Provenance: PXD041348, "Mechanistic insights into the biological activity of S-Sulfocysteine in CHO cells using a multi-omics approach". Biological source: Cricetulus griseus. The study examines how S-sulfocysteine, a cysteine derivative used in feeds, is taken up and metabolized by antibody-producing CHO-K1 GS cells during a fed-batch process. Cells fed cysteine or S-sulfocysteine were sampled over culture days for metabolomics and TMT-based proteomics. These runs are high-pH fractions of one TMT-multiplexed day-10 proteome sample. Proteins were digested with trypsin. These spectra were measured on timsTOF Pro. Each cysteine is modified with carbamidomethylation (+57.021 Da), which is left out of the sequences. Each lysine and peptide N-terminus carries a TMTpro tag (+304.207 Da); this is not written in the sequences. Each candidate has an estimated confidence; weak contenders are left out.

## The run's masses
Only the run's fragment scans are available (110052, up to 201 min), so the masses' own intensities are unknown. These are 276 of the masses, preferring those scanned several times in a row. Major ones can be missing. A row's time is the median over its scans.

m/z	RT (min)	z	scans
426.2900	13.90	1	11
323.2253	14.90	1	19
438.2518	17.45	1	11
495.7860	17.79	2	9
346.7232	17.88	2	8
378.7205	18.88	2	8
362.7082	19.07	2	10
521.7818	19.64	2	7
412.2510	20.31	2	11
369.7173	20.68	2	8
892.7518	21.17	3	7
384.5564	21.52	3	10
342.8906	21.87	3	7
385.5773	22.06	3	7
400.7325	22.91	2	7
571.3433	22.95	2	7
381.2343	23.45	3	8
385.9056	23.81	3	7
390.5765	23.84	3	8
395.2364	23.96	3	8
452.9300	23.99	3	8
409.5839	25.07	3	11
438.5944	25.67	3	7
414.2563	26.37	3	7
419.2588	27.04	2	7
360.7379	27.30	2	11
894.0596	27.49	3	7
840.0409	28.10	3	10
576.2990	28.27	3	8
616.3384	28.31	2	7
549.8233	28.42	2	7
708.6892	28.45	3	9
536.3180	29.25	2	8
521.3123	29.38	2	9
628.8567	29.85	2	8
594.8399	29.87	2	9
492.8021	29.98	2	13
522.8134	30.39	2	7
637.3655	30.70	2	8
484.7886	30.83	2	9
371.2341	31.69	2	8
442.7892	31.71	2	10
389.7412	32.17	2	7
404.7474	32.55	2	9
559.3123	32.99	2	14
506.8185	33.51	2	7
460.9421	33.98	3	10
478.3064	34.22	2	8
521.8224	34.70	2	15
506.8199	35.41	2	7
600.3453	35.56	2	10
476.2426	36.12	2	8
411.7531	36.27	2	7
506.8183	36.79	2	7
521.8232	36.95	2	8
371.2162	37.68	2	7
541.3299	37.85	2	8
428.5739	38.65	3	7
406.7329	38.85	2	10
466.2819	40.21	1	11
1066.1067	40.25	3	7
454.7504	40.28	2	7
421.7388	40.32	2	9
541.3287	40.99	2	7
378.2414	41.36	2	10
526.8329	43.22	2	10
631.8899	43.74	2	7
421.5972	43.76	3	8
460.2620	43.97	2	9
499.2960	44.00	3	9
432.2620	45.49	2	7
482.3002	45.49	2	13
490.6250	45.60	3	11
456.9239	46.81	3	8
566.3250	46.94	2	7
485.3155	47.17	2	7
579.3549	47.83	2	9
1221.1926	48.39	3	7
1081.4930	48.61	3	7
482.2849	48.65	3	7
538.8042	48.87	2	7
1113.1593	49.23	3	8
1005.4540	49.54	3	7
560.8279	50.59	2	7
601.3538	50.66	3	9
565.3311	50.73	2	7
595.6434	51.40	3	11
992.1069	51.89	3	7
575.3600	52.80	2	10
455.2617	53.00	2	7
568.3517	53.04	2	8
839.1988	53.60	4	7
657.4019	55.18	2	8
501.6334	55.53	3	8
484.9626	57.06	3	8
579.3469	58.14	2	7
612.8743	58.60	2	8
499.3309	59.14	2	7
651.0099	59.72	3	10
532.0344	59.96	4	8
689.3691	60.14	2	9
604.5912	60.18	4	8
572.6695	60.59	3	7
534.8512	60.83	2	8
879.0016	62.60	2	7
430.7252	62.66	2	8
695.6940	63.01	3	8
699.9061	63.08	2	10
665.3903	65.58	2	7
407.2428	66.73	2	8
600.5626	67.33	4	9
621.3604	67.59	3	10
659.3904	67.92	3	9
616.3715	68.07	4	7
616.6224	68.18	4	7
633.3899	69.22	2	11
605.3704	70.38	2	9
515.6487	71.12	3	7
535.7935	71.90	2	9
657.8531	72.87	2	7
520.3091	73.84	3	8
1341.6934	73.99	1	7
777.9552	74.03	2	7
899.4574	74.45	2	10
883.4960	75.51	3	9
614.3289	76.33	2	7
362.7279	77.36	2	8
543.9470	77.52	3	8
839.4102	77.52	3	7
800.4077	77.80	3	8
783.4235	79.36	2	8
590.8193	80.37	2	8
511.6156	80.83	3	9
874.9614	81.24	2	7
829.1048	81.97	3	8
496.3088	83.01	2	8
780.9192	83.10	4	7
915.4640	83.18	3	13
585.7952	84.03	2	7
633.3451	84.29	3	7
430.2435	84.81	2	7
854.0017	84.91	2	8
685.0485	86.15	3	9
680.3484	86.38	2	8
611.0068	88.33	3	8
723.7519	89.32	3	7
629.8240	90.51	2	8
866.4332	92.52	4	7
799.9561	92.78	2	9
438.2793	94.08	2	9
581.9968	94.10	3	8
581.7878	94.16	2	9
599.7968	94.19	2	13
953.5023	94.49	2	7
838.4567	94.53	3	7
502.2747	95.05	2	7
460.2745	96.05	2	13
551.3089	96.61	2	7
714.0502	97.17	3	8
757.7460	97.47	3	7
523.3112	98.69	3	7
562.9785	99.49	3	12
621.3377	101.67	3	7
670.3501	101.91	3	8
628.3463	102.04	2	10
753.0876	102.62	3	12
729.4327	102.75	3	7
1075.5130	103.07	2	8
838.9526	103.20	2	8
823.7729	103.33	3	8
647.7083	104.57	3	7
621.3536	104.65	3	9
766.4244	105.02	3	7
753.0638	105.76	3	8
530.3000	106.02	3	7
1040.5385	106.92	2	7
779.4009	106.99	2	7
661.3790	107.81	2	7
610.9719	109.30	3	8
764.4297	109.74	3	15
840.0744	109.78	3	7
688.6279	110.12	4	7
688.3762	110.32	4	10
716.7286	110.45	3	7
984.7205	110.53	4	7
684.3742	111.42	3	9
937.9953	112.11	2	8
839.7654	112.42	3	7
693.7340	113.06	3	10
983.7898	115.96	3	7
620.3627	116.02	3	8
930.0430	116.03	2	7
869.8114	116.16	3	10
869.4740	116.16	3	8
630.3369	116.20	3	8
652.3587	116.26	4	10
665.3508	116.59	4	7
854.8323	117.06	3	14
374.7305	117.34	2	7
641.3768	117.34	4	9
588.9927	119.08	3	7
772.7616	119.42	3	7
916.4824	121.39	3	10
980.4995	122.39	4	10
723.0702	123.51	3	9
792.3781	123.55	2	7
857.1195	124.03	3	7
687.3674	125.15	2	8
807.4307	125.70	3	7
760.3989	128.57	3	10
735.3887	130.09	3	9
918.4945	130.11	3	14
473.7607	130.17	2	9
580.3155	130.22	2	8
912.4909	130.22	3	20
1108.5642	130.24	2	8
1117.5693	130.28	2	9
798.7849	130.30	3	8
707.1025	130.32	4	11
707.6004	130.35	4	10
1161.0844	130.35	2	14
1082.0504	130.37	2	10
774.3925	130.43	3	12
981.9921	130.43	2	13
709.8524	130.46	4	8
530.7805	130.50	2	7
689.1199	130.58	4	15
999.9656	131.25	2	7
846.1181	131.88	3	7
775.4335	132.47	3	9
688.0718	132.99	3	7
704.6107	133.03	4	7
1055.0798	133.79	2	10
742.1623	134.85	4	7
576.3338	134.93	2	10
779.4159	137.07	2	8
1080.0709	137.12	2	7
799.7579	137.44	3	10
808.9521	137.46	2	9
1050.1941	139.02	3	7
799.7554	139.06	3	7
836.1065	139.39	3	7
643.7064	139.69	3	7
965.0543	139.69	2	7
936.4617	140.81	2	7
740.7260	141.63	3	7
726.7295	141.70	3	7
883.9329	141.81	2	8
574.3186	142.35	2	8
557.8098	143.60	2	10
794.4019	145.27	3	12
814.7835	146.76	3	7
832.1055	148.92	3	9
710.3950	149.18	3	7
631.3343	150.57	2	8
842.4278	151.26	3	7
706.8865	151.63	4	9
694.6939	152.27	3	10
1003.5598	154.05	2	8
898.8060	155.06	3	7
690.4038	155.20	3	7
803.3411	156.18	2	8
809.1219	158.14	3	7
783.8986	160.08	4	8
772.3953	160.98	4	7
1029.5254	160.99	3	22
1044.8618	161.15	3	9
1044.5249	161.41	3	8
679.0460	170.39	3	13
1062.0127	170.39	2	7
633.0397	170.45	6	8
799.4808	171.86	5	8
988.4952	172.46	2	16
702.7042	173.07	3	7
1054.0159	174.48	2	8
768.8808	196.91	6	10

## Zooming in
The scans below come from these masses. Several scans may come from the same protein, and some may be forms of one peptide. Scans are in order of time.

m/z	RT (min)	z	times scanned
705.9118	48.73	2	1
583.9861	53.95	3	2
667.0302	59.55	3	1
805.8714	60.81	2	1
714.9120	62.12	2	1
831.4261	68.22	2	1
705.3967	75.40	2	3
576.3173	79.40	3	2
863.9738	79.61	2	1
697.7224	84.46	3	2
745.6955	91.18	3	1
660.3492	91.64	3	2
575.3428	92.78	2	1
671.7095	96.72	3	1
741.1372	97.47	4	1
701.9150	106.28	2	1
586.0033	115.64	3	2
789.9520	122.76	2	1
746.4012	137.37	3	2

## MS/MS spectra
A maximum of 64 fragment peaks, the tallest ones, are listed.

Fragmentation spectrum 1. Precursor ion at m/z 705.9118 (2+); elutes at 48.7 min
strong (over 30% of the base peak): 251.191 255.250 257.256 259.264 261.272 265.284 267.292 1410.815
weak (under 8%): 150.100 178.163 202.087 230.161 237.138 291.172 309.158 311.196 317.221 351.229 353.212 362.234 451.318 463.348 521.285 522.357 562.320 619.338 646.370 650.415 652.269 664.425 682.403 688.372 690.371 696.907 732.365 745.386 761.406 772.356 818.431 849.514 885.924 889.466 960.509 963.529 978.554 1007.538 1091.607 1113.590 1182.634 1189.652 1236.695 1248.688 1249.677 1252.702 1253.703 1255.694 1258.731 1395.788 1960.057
What it could be:
1) GAEGAAGAAK	fairly confident, 90%
Interpreted peaks: 362.23 = b1, 451.32 = y1, 522.36 = y2, 562.32 = b3, 619.34 = b4, 650.42 = y4, 690.37 = b5, 696.91 = p-18^2+, 761.41 = b6, 818.43 = b7, 849.51 = y7, 889.47 = b8, 960.51 = b9, 978.55 = y8, 1410.82 = p

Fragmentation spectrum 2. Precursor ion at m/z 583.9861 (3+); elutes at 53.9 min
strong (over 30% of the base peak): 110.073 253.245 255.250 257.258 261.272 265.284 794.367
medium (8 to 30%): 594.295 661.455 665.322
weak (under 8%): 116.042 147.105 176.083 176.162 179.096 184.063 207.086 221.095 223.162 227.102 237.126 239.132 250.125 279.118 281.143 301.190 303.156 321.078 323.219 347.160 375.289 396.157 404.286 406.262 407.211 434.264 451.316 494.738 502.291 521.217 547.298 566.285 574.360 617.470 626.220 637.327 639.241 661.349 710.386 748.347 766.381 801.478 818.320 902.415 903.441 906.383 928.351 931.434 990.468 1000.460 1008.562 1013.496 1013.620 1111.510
What it could be:
1) ECAEHSAPIK	confident, 99%
Interpreted peaks: 110.07 = imm. H, 406.26 = a1, 434.26 = b1, 451.32 = y1, 566.29 = a2, 594.30 = b2, 637.33 = a3, 661.46 = y3, 665.32 = b3, 794.37 = b4, 931.43 = b5, 1000.46 = b6-18

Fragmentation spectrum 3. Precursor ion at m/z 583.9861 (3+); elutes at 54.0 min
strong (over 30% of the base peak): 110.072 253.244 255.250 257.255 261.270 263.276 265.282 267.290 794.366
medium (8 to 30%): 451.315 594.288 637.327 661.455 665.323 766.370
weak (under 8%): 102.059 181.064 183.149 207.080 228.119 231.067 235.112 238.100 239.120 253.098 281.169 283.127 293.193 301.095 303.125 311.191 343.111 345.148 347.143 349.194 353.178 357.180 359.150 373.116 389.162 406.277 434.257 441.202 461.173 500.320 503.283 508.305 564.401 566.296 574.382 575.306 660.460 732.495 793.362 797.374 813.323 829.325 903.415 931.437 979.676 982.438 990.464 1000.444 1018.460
Same precursor as scan 2 and at about the same time. Recurring here: scan 2's b1, b2, b3, b4, b5, y1 and y3.
What it could be:
1) ECAEHSAPIK	confident, 99%
Interpreted peaks: 110.07 = imm. H, 434.26 = b1, 451.32 = y1, 564.40 = y2, 566.30 = a2, 594.29 = b2, 637.33 = a3, 661.46 = y3, 665.32 = b3, 732.50 = y4, 766.37 = a4, 794.37 = b4, 931.44 = b5, 990.46 = a6, 1000.44 = b6-18, 1018.46 = b6

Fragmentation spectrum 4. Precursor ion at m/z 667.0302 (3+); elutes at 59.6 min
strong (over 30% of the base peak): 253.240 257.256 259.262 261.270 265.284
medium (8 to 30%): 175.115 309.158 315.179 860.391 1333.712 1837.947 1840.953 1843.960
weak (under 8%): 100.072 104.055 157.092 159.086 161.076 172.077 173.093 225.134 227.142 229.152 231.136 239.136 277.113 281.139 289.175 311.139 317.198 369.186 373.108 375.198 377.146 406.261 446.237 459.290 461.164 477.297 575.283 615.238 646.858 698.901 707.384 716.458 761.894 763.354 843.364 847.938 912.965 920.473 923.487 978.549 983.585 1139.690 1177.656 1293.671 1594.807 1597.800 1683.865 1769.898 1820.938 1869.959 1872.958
What it could be:
1) TATEKPGMEEAAR	fairly confident, 90%
Interpreted peaks: 104.06 = imm. M, 317.20 = y3, 406.26 = b1, 446.24 = y4, 459.29 = b2-18, 477.30 = b2, 575.28 = y5, 646.86 = y9^2+, 707.38 = b4, 761.89 = y11^2+, 763.35 = y7, 843.36 = y8-17, 860.39 = y8, 1139.69 = b5

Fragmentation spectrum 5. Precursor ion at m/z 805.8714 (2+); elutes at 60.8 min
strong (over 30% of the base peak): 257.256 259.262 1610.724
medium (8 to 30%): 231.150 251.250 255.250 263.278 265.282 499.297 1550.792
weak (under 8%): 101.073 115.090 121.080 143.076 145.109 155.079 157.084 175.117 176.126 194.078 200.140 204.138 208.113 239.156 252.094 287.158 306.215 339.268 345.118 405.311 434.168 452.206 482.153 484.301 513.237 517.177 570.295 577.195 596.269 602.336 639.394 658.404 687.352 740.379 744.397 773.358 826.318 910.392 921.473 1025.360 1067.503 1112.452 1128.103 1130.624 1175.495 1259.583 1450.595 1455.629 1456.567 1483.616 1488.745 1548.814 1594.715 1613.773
What it could be:
1) MCPGCSDPVQR	tentative, 50%
2) something unlisted	tentative, 50%
Interpreted peaks: 175.12 = y1, 499.30 = y4, 910.39 = b5, 1112.45 = b7, 1175.50 = y10

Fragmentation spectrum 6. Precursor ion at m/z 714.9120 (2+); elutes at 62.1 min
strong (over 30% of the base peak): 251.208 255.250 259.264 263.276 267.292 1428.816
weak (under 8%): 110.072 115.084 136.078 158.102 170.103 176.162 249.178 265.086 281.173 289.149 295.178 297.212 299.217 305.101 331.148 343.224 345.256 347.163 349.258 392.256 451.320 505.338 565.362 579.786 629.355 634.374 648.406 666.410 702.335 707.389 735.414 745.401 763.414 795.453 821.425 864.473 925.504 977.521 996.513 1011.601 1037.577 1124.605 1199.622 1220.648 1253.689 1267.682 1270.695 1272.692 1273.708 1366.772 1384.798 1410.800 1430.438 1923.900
What it could be:
1) SLEETNK	tentative, 45%
2) SIEETNK	tentative, 45%
Leucine and isoleucine cannot be told apart here.
Interpreted peaks (first sequence): 451.32 = y1, 565.36 = y2, 634.37 = b3, 648.41 = y3-18, 666.41 = y3, 745.40 = b4-18, 763.41 = b4, 795.45 = y4, 864.47 = b5, 1037.58 = y6, 1428.82 = p

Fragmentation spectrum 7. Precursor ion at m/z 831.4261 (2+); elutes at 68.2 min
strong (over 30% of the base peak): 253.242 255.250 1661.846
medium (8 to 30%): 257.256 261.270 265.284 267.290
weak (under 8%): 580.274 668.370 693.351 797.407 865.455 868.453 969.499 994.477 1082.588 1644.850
What it could be:
1) DCLTCQEK	fairly confident, 90%
Interpreted peaks: 580.27 = b2, 693.35 = b3, 868.45 = y4, 969.50 = y5, 1082.59 = y6, 1661.85 = p

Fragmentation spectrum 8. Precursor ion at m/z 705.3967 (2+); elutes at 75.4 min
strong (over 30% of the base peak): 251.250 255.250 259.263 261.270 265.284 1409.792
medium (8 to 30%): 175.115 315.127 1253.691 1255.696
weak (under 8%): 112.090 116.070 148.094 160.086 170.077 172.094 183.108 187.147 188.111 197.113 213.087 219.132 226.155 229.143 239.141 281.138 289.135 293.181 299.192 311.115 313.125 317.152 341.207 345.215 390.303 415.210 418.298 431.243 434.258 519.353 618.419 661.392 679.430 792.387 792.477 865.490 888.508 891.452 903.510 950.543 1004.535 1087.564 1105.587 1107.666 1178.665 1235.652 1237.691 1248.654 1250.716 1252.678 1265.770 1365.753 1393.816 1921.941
What it could be:
1) TIVSSGTLGDR	fairly confident, 90%
Interpreted peaks: 519.35 = b2, 618.42 = b3, 792.39 = y8, 792.48 = b5, 891.45 = y9, 950.54 = b7, 1004.54 = y10, 1409.79 = p

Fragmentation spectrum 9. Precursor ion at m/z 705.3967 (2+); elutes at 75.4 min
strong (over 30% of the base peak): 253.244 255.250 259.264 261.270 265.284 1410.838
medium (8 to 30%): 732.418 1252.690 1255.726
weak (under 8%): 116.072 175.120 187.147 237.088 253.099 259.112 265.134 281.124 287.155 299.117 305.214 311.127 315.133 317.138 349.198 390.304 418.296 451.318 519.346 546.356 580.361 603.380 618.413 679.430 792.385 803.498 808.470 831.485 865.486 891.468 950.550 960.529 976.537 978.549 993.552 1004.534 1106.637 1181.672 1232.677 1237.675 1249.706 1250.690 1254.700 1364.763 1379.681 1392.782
The same precursor as scan 8 and at about the same time. The peaks in common include that scan's b2, b3, b7, y8, y9 and y10.
What it could be:
1) TIVSSGTLGDR	fairly confident, 90%
Interpreted peaks: 175.12 = y1, 305.21 = tag ion, 519.35 = b2, 618.41 = b3, 792.39 = y8, 831.49 = b6-18, 891.47 = y9, 950.55 = b7, 1004.53 = y10
Probably mixed in: LQGEVEK (2+), giving 451.32 = y1, 546.36 = b2, 580.36 = y2, 603.38 = b3, 679.43 = y3, 732.42 = b4, 808.47 = y4, 960.53 = b6, 993.55 = y6

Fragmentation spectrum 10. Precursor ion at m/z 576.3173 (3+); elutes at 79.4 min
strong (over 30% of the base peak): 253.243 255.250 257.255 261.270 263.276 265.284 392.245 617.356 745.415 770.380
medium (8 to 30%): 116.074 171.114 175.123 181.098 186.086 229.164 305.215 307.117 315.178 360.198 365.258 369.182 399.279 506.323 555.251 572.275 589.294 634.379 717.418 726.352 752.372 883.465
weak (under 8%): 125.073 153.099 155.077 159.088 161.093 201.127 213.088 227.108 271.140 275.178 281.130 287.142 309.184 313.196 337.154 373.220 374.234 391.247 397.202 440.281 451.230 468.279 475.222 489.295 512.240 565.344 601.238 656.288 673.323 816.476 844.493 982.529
What it could be:
1) SPQQVLPTPDGQR	confident, 99%
Interpreted peaks: 305.22 = tag ion, 360.20 = y3, 392.25 = b1, 475.22 = y4, 489.30 = b2, 555.25 = y5-17, 572.28 = y5, 617.36 = b3, 656.29 = y6-17, 673.32 = y6, 717.42 = a4, 745.42 = b4, 752.37 = y7-18, 770.38 = y7, 844.49 = b5, 883.47 = y8, 982.53 = y9

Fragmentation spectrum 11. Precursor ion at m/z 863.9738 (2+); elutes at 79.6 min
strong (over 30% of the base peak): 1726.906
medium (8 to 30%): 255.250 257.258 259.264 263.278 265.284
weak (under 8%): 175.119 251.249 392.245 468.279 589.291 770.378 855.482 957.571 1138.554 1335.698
What it could be:
1) SPQQVLPTPDGQR	fairly confident, 90%
Interpreted peaks: 175.12 = y1, 392.25 = b1, 770.38 = y7, 957.57 = b6, 1335.70 = y12

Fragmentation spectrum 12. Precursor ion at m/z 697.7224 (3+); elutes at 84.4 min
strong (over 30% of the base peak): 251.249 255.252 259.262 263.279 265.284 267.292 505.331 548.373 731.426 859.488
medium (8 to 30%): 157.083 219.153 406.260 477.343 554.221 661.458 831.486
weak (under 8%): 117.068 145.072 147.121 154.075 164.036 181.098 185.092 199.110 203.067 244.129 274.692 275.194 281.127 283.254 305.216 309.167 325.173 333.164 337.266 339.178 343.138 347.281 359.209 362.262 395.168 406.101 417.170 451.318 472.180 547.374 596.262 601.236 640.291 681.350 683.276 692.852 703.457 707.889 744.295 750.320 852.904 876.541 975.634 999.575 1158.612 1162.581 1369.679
What it could be:
1) TVPEQPSDGNTIPK	confident, 99%
Interpreted peaks: 274.69 = y2^2+, 305.22 = tag ion, 406.26 = b1, 451.32 = y1, 477.34 = a2, 505.33 = b2, 548.37 = y2, 661.46 = y3, 731.43 = b4, 831.49 = a5, 859.49 = b5, 876.54 = y5, 1158.61 = b8

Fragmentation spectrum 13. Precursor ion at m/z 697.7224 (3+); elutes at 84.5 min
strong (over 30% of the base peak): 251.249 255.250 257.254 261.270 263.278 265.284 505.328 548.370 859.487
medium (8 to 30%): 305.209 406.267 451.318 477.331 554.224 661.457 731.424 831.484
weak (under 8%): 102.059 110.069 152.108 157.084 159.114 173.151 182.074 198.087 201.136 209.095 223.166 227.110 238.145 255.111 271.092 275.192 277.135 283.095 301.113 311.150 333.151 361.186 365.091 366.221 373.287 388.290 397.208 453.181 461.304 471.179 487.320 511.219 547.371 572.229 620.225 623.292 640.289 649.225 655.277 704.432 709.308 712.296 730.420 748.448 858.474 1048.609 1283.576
The same precursor as scan 12 and at about the same time. Recurring here: that scan's b1, b2, b4, b5, y1, y2 and y3.
What it could be:
1) TVPEQPSDGNTIPK	confident, 99%
Interpreted peaks: 406.27 = b1, 451.32 = y1, 477.33 = a2, 487.32 = b2-18, 505.33 = b2, 548.37 = y2, 572.23 = int PSDGNT, 661.46 = y3, 731.42 = b4, 831.48 = a5, 859.49 = b5, 1048.61 = y7

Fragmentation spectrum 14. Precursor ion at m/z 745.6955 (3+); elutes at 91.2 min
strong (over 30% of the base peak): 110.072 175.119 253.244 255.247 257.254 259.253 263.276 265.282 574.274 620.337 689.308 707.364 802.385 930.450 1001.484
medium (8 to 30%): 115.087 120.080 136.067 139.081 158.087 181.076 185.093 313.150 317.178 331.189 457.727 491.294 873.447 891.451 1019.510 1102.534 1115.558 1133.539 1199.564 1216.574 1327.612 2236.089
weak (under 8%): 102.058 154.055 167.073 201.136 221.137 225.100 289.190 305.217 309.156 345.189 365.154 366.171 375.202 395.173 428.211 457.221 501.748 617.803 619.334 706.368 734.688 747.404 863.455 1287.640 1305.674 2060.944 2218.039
What it could be:
1) WESPSQNTAQLDHFDR	confident, 99%
Interpreted peaks: 110.07 = imm. H, 120.08 = imm. F, 175.12 = y1, 185.09 = int SP, 305.22 = tag ion, 313.15 = int PSQ, 428.21 = int AQLD, 491.29 = b1, 574.27 = y4, 620.34 = b2, 689.31 = y5, 707.36 = b3, 802.39 = y6, 863.46 = a5, 873.45 = b5-18, 891.45 = b5, 930.45 = y7, 1001.48 = y8, 1019.51 = b6, 1102.53 = y9, 1115.56 = b7-18, 1133.54 = b7, 1199.56 = y10-17, 1216.57 = y10, 1287.64 = b9-18, 1327.61 = y11-17, 2060.94 = b15

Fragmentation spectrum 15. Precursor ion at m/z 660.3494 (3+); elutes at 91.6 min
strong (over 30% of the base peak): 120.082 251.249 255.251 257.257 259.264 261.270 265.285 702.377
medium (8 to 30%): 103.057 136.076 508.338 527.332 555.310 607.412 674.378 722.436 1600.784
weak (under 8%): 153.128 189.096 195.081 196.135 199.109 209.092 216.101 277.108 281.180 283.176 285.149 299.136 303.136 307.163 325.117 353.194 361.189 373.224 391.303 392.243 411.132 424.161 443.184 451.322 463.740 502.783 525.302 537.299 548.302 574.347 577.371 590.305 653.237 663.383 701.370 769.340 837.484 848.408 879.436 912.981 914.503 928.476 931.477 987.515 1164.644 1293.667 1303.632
What it could be:
1) SYFPESQNDVGK	confident, 99%
Interpreted peaks: 120.08 = imm. F, 136.08 = imm. Y, 392.24 = b1, 451.32 = y1, 508.34 = y2, 537.30 = b2-18, 555.31 = b2, 607.41 = y3, 674.38 = a3, 702.38 = b3, 722.44 = y4, 928.48 = b5

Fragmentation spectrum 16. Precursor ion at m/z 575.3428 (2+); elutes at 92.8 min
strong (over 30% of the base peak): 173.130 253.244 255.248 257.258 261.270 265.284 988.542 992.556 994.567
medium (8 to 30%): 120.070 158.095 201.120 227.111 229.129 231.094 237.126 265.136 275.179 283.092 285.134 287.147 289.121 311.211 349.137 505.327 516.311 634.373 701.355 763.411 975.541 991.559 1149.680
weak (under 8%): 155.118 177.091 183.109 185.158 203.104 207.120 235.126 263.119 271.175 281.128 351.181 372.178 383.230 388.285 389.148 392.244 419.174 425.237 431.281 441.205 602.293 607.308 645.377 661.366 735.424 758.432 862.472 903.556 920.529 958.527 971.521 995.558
What it could be:
1) SLEEVLR	doubtful, 30%
2) SIEEVLR	doubtful, 15%
3) something unlisted	tentative, 55%
Leucine and isoleucine cannot be told apart here.
Interpreted peaks (first sequence): 271.18 = y2-17, 392.24 = b1, 505.33 = b2, 516.31 = y4, 634.37 = b3, 758.43 = y6, 763.41 = b4, 862.47 = b5, 1149.68 = p

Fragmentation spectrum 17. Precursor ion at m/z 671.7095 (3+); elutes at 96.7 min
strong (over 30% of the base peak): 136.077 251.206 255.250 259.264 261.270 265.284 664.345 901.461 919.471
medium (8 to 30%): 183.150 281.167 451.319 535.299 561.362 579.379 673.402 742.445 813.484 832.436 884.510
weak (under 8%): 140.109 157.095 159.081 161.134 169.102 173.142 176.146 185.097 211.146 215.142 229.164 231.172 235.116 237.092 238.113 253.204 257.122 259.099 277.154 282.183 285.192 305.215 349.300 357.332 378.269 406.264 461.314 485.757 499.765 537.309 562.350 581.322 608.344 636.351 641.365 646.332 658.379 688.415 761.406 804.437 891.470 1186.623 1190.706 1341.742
What it could be:
1) TEEPASPLAAYQK	confident, 99%
Interpreted peaks: 136.08 = imm. Y, 282.18 = int PLA, 305.22 = tag ion, 378.27 = a1, 406.26 = b1, 451.32 = y1, 535.30 = b2, 562.35 = y2-17, 579.38 = y2, 636.35 = a3, 646.33 = b3-18, 664.35 = b3, 742.45 = y3, 761.41 = b4, 804.44 = y12^2+, 813.48 = y4, 832.44 = b5, 884.51 = y5, 891.47 = a6, 901.46 = b6-18, 919.47 = b6

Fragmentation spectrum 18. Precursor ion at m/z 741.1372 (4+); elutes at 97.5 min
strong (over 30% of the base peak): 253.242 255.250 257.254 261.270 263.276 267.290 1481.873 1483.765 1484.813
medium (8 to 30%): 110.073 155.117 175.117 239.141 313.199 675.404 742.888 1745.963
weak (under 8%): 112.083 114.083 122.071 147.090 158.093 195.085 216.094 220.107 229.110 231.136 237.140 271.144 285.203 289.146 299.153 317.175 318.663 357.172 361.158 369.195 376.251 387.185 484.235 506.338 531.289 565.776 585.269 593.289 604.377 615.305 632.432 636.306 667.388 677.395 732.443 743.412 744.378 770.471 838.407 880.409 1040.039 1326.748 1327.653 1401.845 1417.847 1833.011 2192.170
What it could be: unassigned

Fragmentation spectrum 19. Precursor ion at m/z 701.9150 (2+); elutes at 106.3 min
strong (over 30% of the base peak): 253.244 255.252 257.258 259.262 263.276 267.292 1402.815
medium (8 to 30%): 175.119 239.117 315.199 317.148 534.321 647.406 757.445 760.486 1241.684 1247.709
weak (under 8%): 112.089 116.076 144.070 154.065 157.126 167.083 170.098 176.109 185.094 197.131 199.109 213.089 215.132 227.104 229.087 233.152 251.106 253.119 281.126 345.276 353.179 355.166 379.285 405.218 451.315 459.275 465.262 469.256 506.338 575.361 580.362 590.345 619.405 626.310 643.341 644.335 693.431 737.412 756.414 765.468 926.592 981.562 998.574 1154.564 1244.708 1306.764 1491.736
What it could be:
1) TGAIIPELER	fairly confident, 90%
Interpreted peaks: 175.12 = y1, 534.32 = b3, 626.31 = y5-17, 643.34 = y5, 647.41 = b4, 760.49 = b5, 1402.82 = p

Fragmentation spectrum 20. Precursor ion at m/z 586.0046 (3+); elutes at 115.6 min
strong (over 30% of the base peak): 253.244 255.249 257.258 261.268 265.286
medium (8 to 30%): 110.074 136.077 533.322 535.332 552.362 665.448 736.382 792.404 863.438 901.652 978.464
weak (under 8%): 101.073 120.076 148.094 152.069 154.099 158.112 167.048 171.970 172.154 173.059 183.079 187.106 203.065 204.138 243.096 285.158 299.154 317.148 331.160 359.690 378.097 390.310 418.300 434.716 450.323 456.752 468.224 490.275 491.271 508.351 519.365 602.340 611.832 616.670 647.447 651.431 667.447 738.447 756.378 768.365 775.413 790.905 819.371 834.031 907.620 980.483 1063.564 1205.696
What it could be:
1) LDSDGADLLTK	fairly confident, 90%
Interpreted peaks: 418.30 = b1, 533.32 = b2, 552.36 = y2, 602.34 = b3-18, 665.45 = y3, 792.40 = b5, 863.44 = b6, 978.46 = b7

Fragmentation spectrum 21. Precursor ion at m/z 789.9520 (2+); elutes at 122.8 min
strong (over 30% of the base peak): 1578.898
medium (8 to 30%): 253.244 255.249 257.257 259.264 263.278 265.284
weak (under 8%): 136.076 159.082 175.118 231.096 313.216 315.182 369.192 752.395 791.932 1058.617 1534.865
What it could be:
1) TDITESALGVLR	tentative, 60%
2) something unlisted	tentative, 40%
Interpreted peaks: 175.12 = y1, 1058.62 = y10, 1578.90 = p

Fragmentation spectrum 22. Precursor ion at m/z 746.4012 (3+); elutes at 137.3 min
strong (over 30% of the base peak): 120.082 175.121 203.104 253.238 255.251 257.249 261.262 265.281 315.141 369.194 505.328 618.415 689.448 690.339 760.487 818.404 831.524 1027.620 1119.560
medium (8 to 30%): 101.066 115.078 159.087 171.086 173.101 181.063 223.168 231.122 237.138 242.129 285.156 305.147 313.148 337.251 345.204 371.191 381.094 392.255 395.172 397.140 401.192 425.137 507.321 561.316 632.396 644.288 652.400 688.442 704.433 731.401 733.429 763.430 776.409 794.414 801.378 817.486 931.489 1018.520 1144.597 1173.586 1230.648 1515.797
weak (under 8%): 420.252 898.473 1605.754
What it could be:
1) SLLAAAESATSLQGSELER	confident, 99%
Interpreted peaks: 175.12 = y1, 401.19 = y7-17^2+, 505.33 = b2, 618.42 = b3, 689.45 = b4, 690.34 = y6, 760.49 = b5, 801.38 = y7-17, 818.40 = y7, 831.52 = b6, 931.49 = y8, 1018.52 = y9, 1119.56 = y10, 1173.59 = y11-17

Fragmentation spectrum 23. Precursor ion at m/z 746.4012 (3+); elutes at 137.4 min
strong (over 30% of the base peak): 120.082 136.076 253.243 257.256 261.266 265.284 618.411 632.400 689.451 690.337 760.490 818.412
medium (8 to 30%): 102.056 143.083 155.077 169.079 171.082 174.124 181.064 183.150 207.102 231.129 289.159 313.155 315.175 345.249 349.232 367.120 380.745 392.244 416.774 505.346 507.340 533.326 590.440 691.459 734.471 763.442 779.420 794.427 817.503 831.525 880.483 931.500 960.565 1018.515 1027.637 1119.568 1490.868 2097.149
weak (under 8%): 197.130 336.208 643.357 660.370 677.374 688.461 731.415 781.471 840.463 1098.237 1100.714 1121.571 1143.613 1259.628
Same precursor as scan 22 and at about the same time. Shared peaks include scan 22's b4, b5, b6, y6, y7, y8, y9 and y10.
What it could be:
1) SLLAAAESATSLQGSELER	confident, 99%
Interpreted peaks: 102.06 = imm. E, 392.24 = b1, 618.41 = b3, 689.45 = b4, 690.34 = y6, 760.49 = b5, 818.41 = y7, 831.53 = b6, 931.50 = y8, 960.57 = b7, 1018.52 = y9, 1119.57 = y10, 1259.63 = y12-18

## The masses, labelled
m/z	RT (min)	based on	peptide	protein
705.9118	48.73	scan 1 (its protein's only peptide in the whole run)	GAEGAAGAAK	Urb1 (rests on one peptide)
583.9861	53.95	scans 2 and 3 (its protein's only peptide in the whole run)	ECAEHSAPIK	Slc17a5 (rests on one peptide)
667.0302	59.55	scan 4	TATEKPGMEEAAR	Fdxr
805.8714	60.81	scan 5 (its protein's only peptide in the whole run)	MCPGCSDPVQR (uncertain)	E3 ubiquitin-protein ligase Hakai (A0A061I6U9), if the peptide is right (rests on one peptide)
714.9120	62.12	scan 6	SLEETNK (I or L uncertain)	Ankyrin 3, epithelial (A0A8C2M3W6)
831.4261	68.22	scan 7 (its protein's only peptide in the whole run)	DCLTCQEK	Pnoc (rests on one peptide)
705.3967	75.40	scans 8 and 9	TIVSSGTLGDR	Cebpz
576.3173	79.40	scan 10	SPQQVLPTPDGQR	Fdxr
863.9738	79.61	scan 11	SPQQVLPTPDGQR	Fdxr
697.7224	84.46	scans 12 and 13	TVPEQPSDGNTIPK	Cebpz
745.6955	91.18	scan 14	WESPSQNTAQLDHFDR	PRKACA
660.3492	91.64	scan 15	SYFPESQNDVGK	Ankyrin 3, epithelial (A0A8C2M3W6)
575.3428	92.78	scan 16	SLEEVLR (only a guess)	Cebpz, if the peptide is right
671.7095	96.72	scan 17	TEEPASPLAAYQK	Ankyrin 3, epithelial (A0A8C2M3W6)
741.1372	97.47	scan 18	not assigned	-
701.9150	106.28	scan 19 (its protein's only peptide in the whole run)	TGAIIPELER	Nt5dc2 (rests on one peptide)
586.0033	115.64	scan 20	LDSDGADLLTK	Cyclin-dependent kinase 16 (A0A061HYE8)
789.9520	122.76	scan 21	TDITESALGVLR (uncertain)	Fdxr, if the peptide is right
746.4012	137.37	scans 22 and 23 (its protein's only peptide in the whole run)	SLLAAAESATSLQGSELER	Proton myo-inositol cotransporter (A0A061IIP9) (rests on one peptide)

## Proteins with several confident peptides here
- Scans 4, 10 and 11: 2 peptides of NADPH:adrenodoxin oxidoreductase, mitochondrial (Fdxr, A0A8C2LAK7). These scans cover residues 285-297 and 312-324 of its 493 residues. Scan 21 may belong here too.
- Scans 6, 15 and 17: 3 peptides of Ankyrin 3, epithelial (A0A8C2M3W6). These scans cover residues 2493-2504 and 2521-2540 of its 2604 residues.
- Scans 8, 9, 12 and 13: 2 peptides of CCAAT/enhancer-binding protein zeta (Cebpz, G3HX93). These scans cover residues 143-156 and 236-246 of its 1051 residues. Scan 16 may belong here too.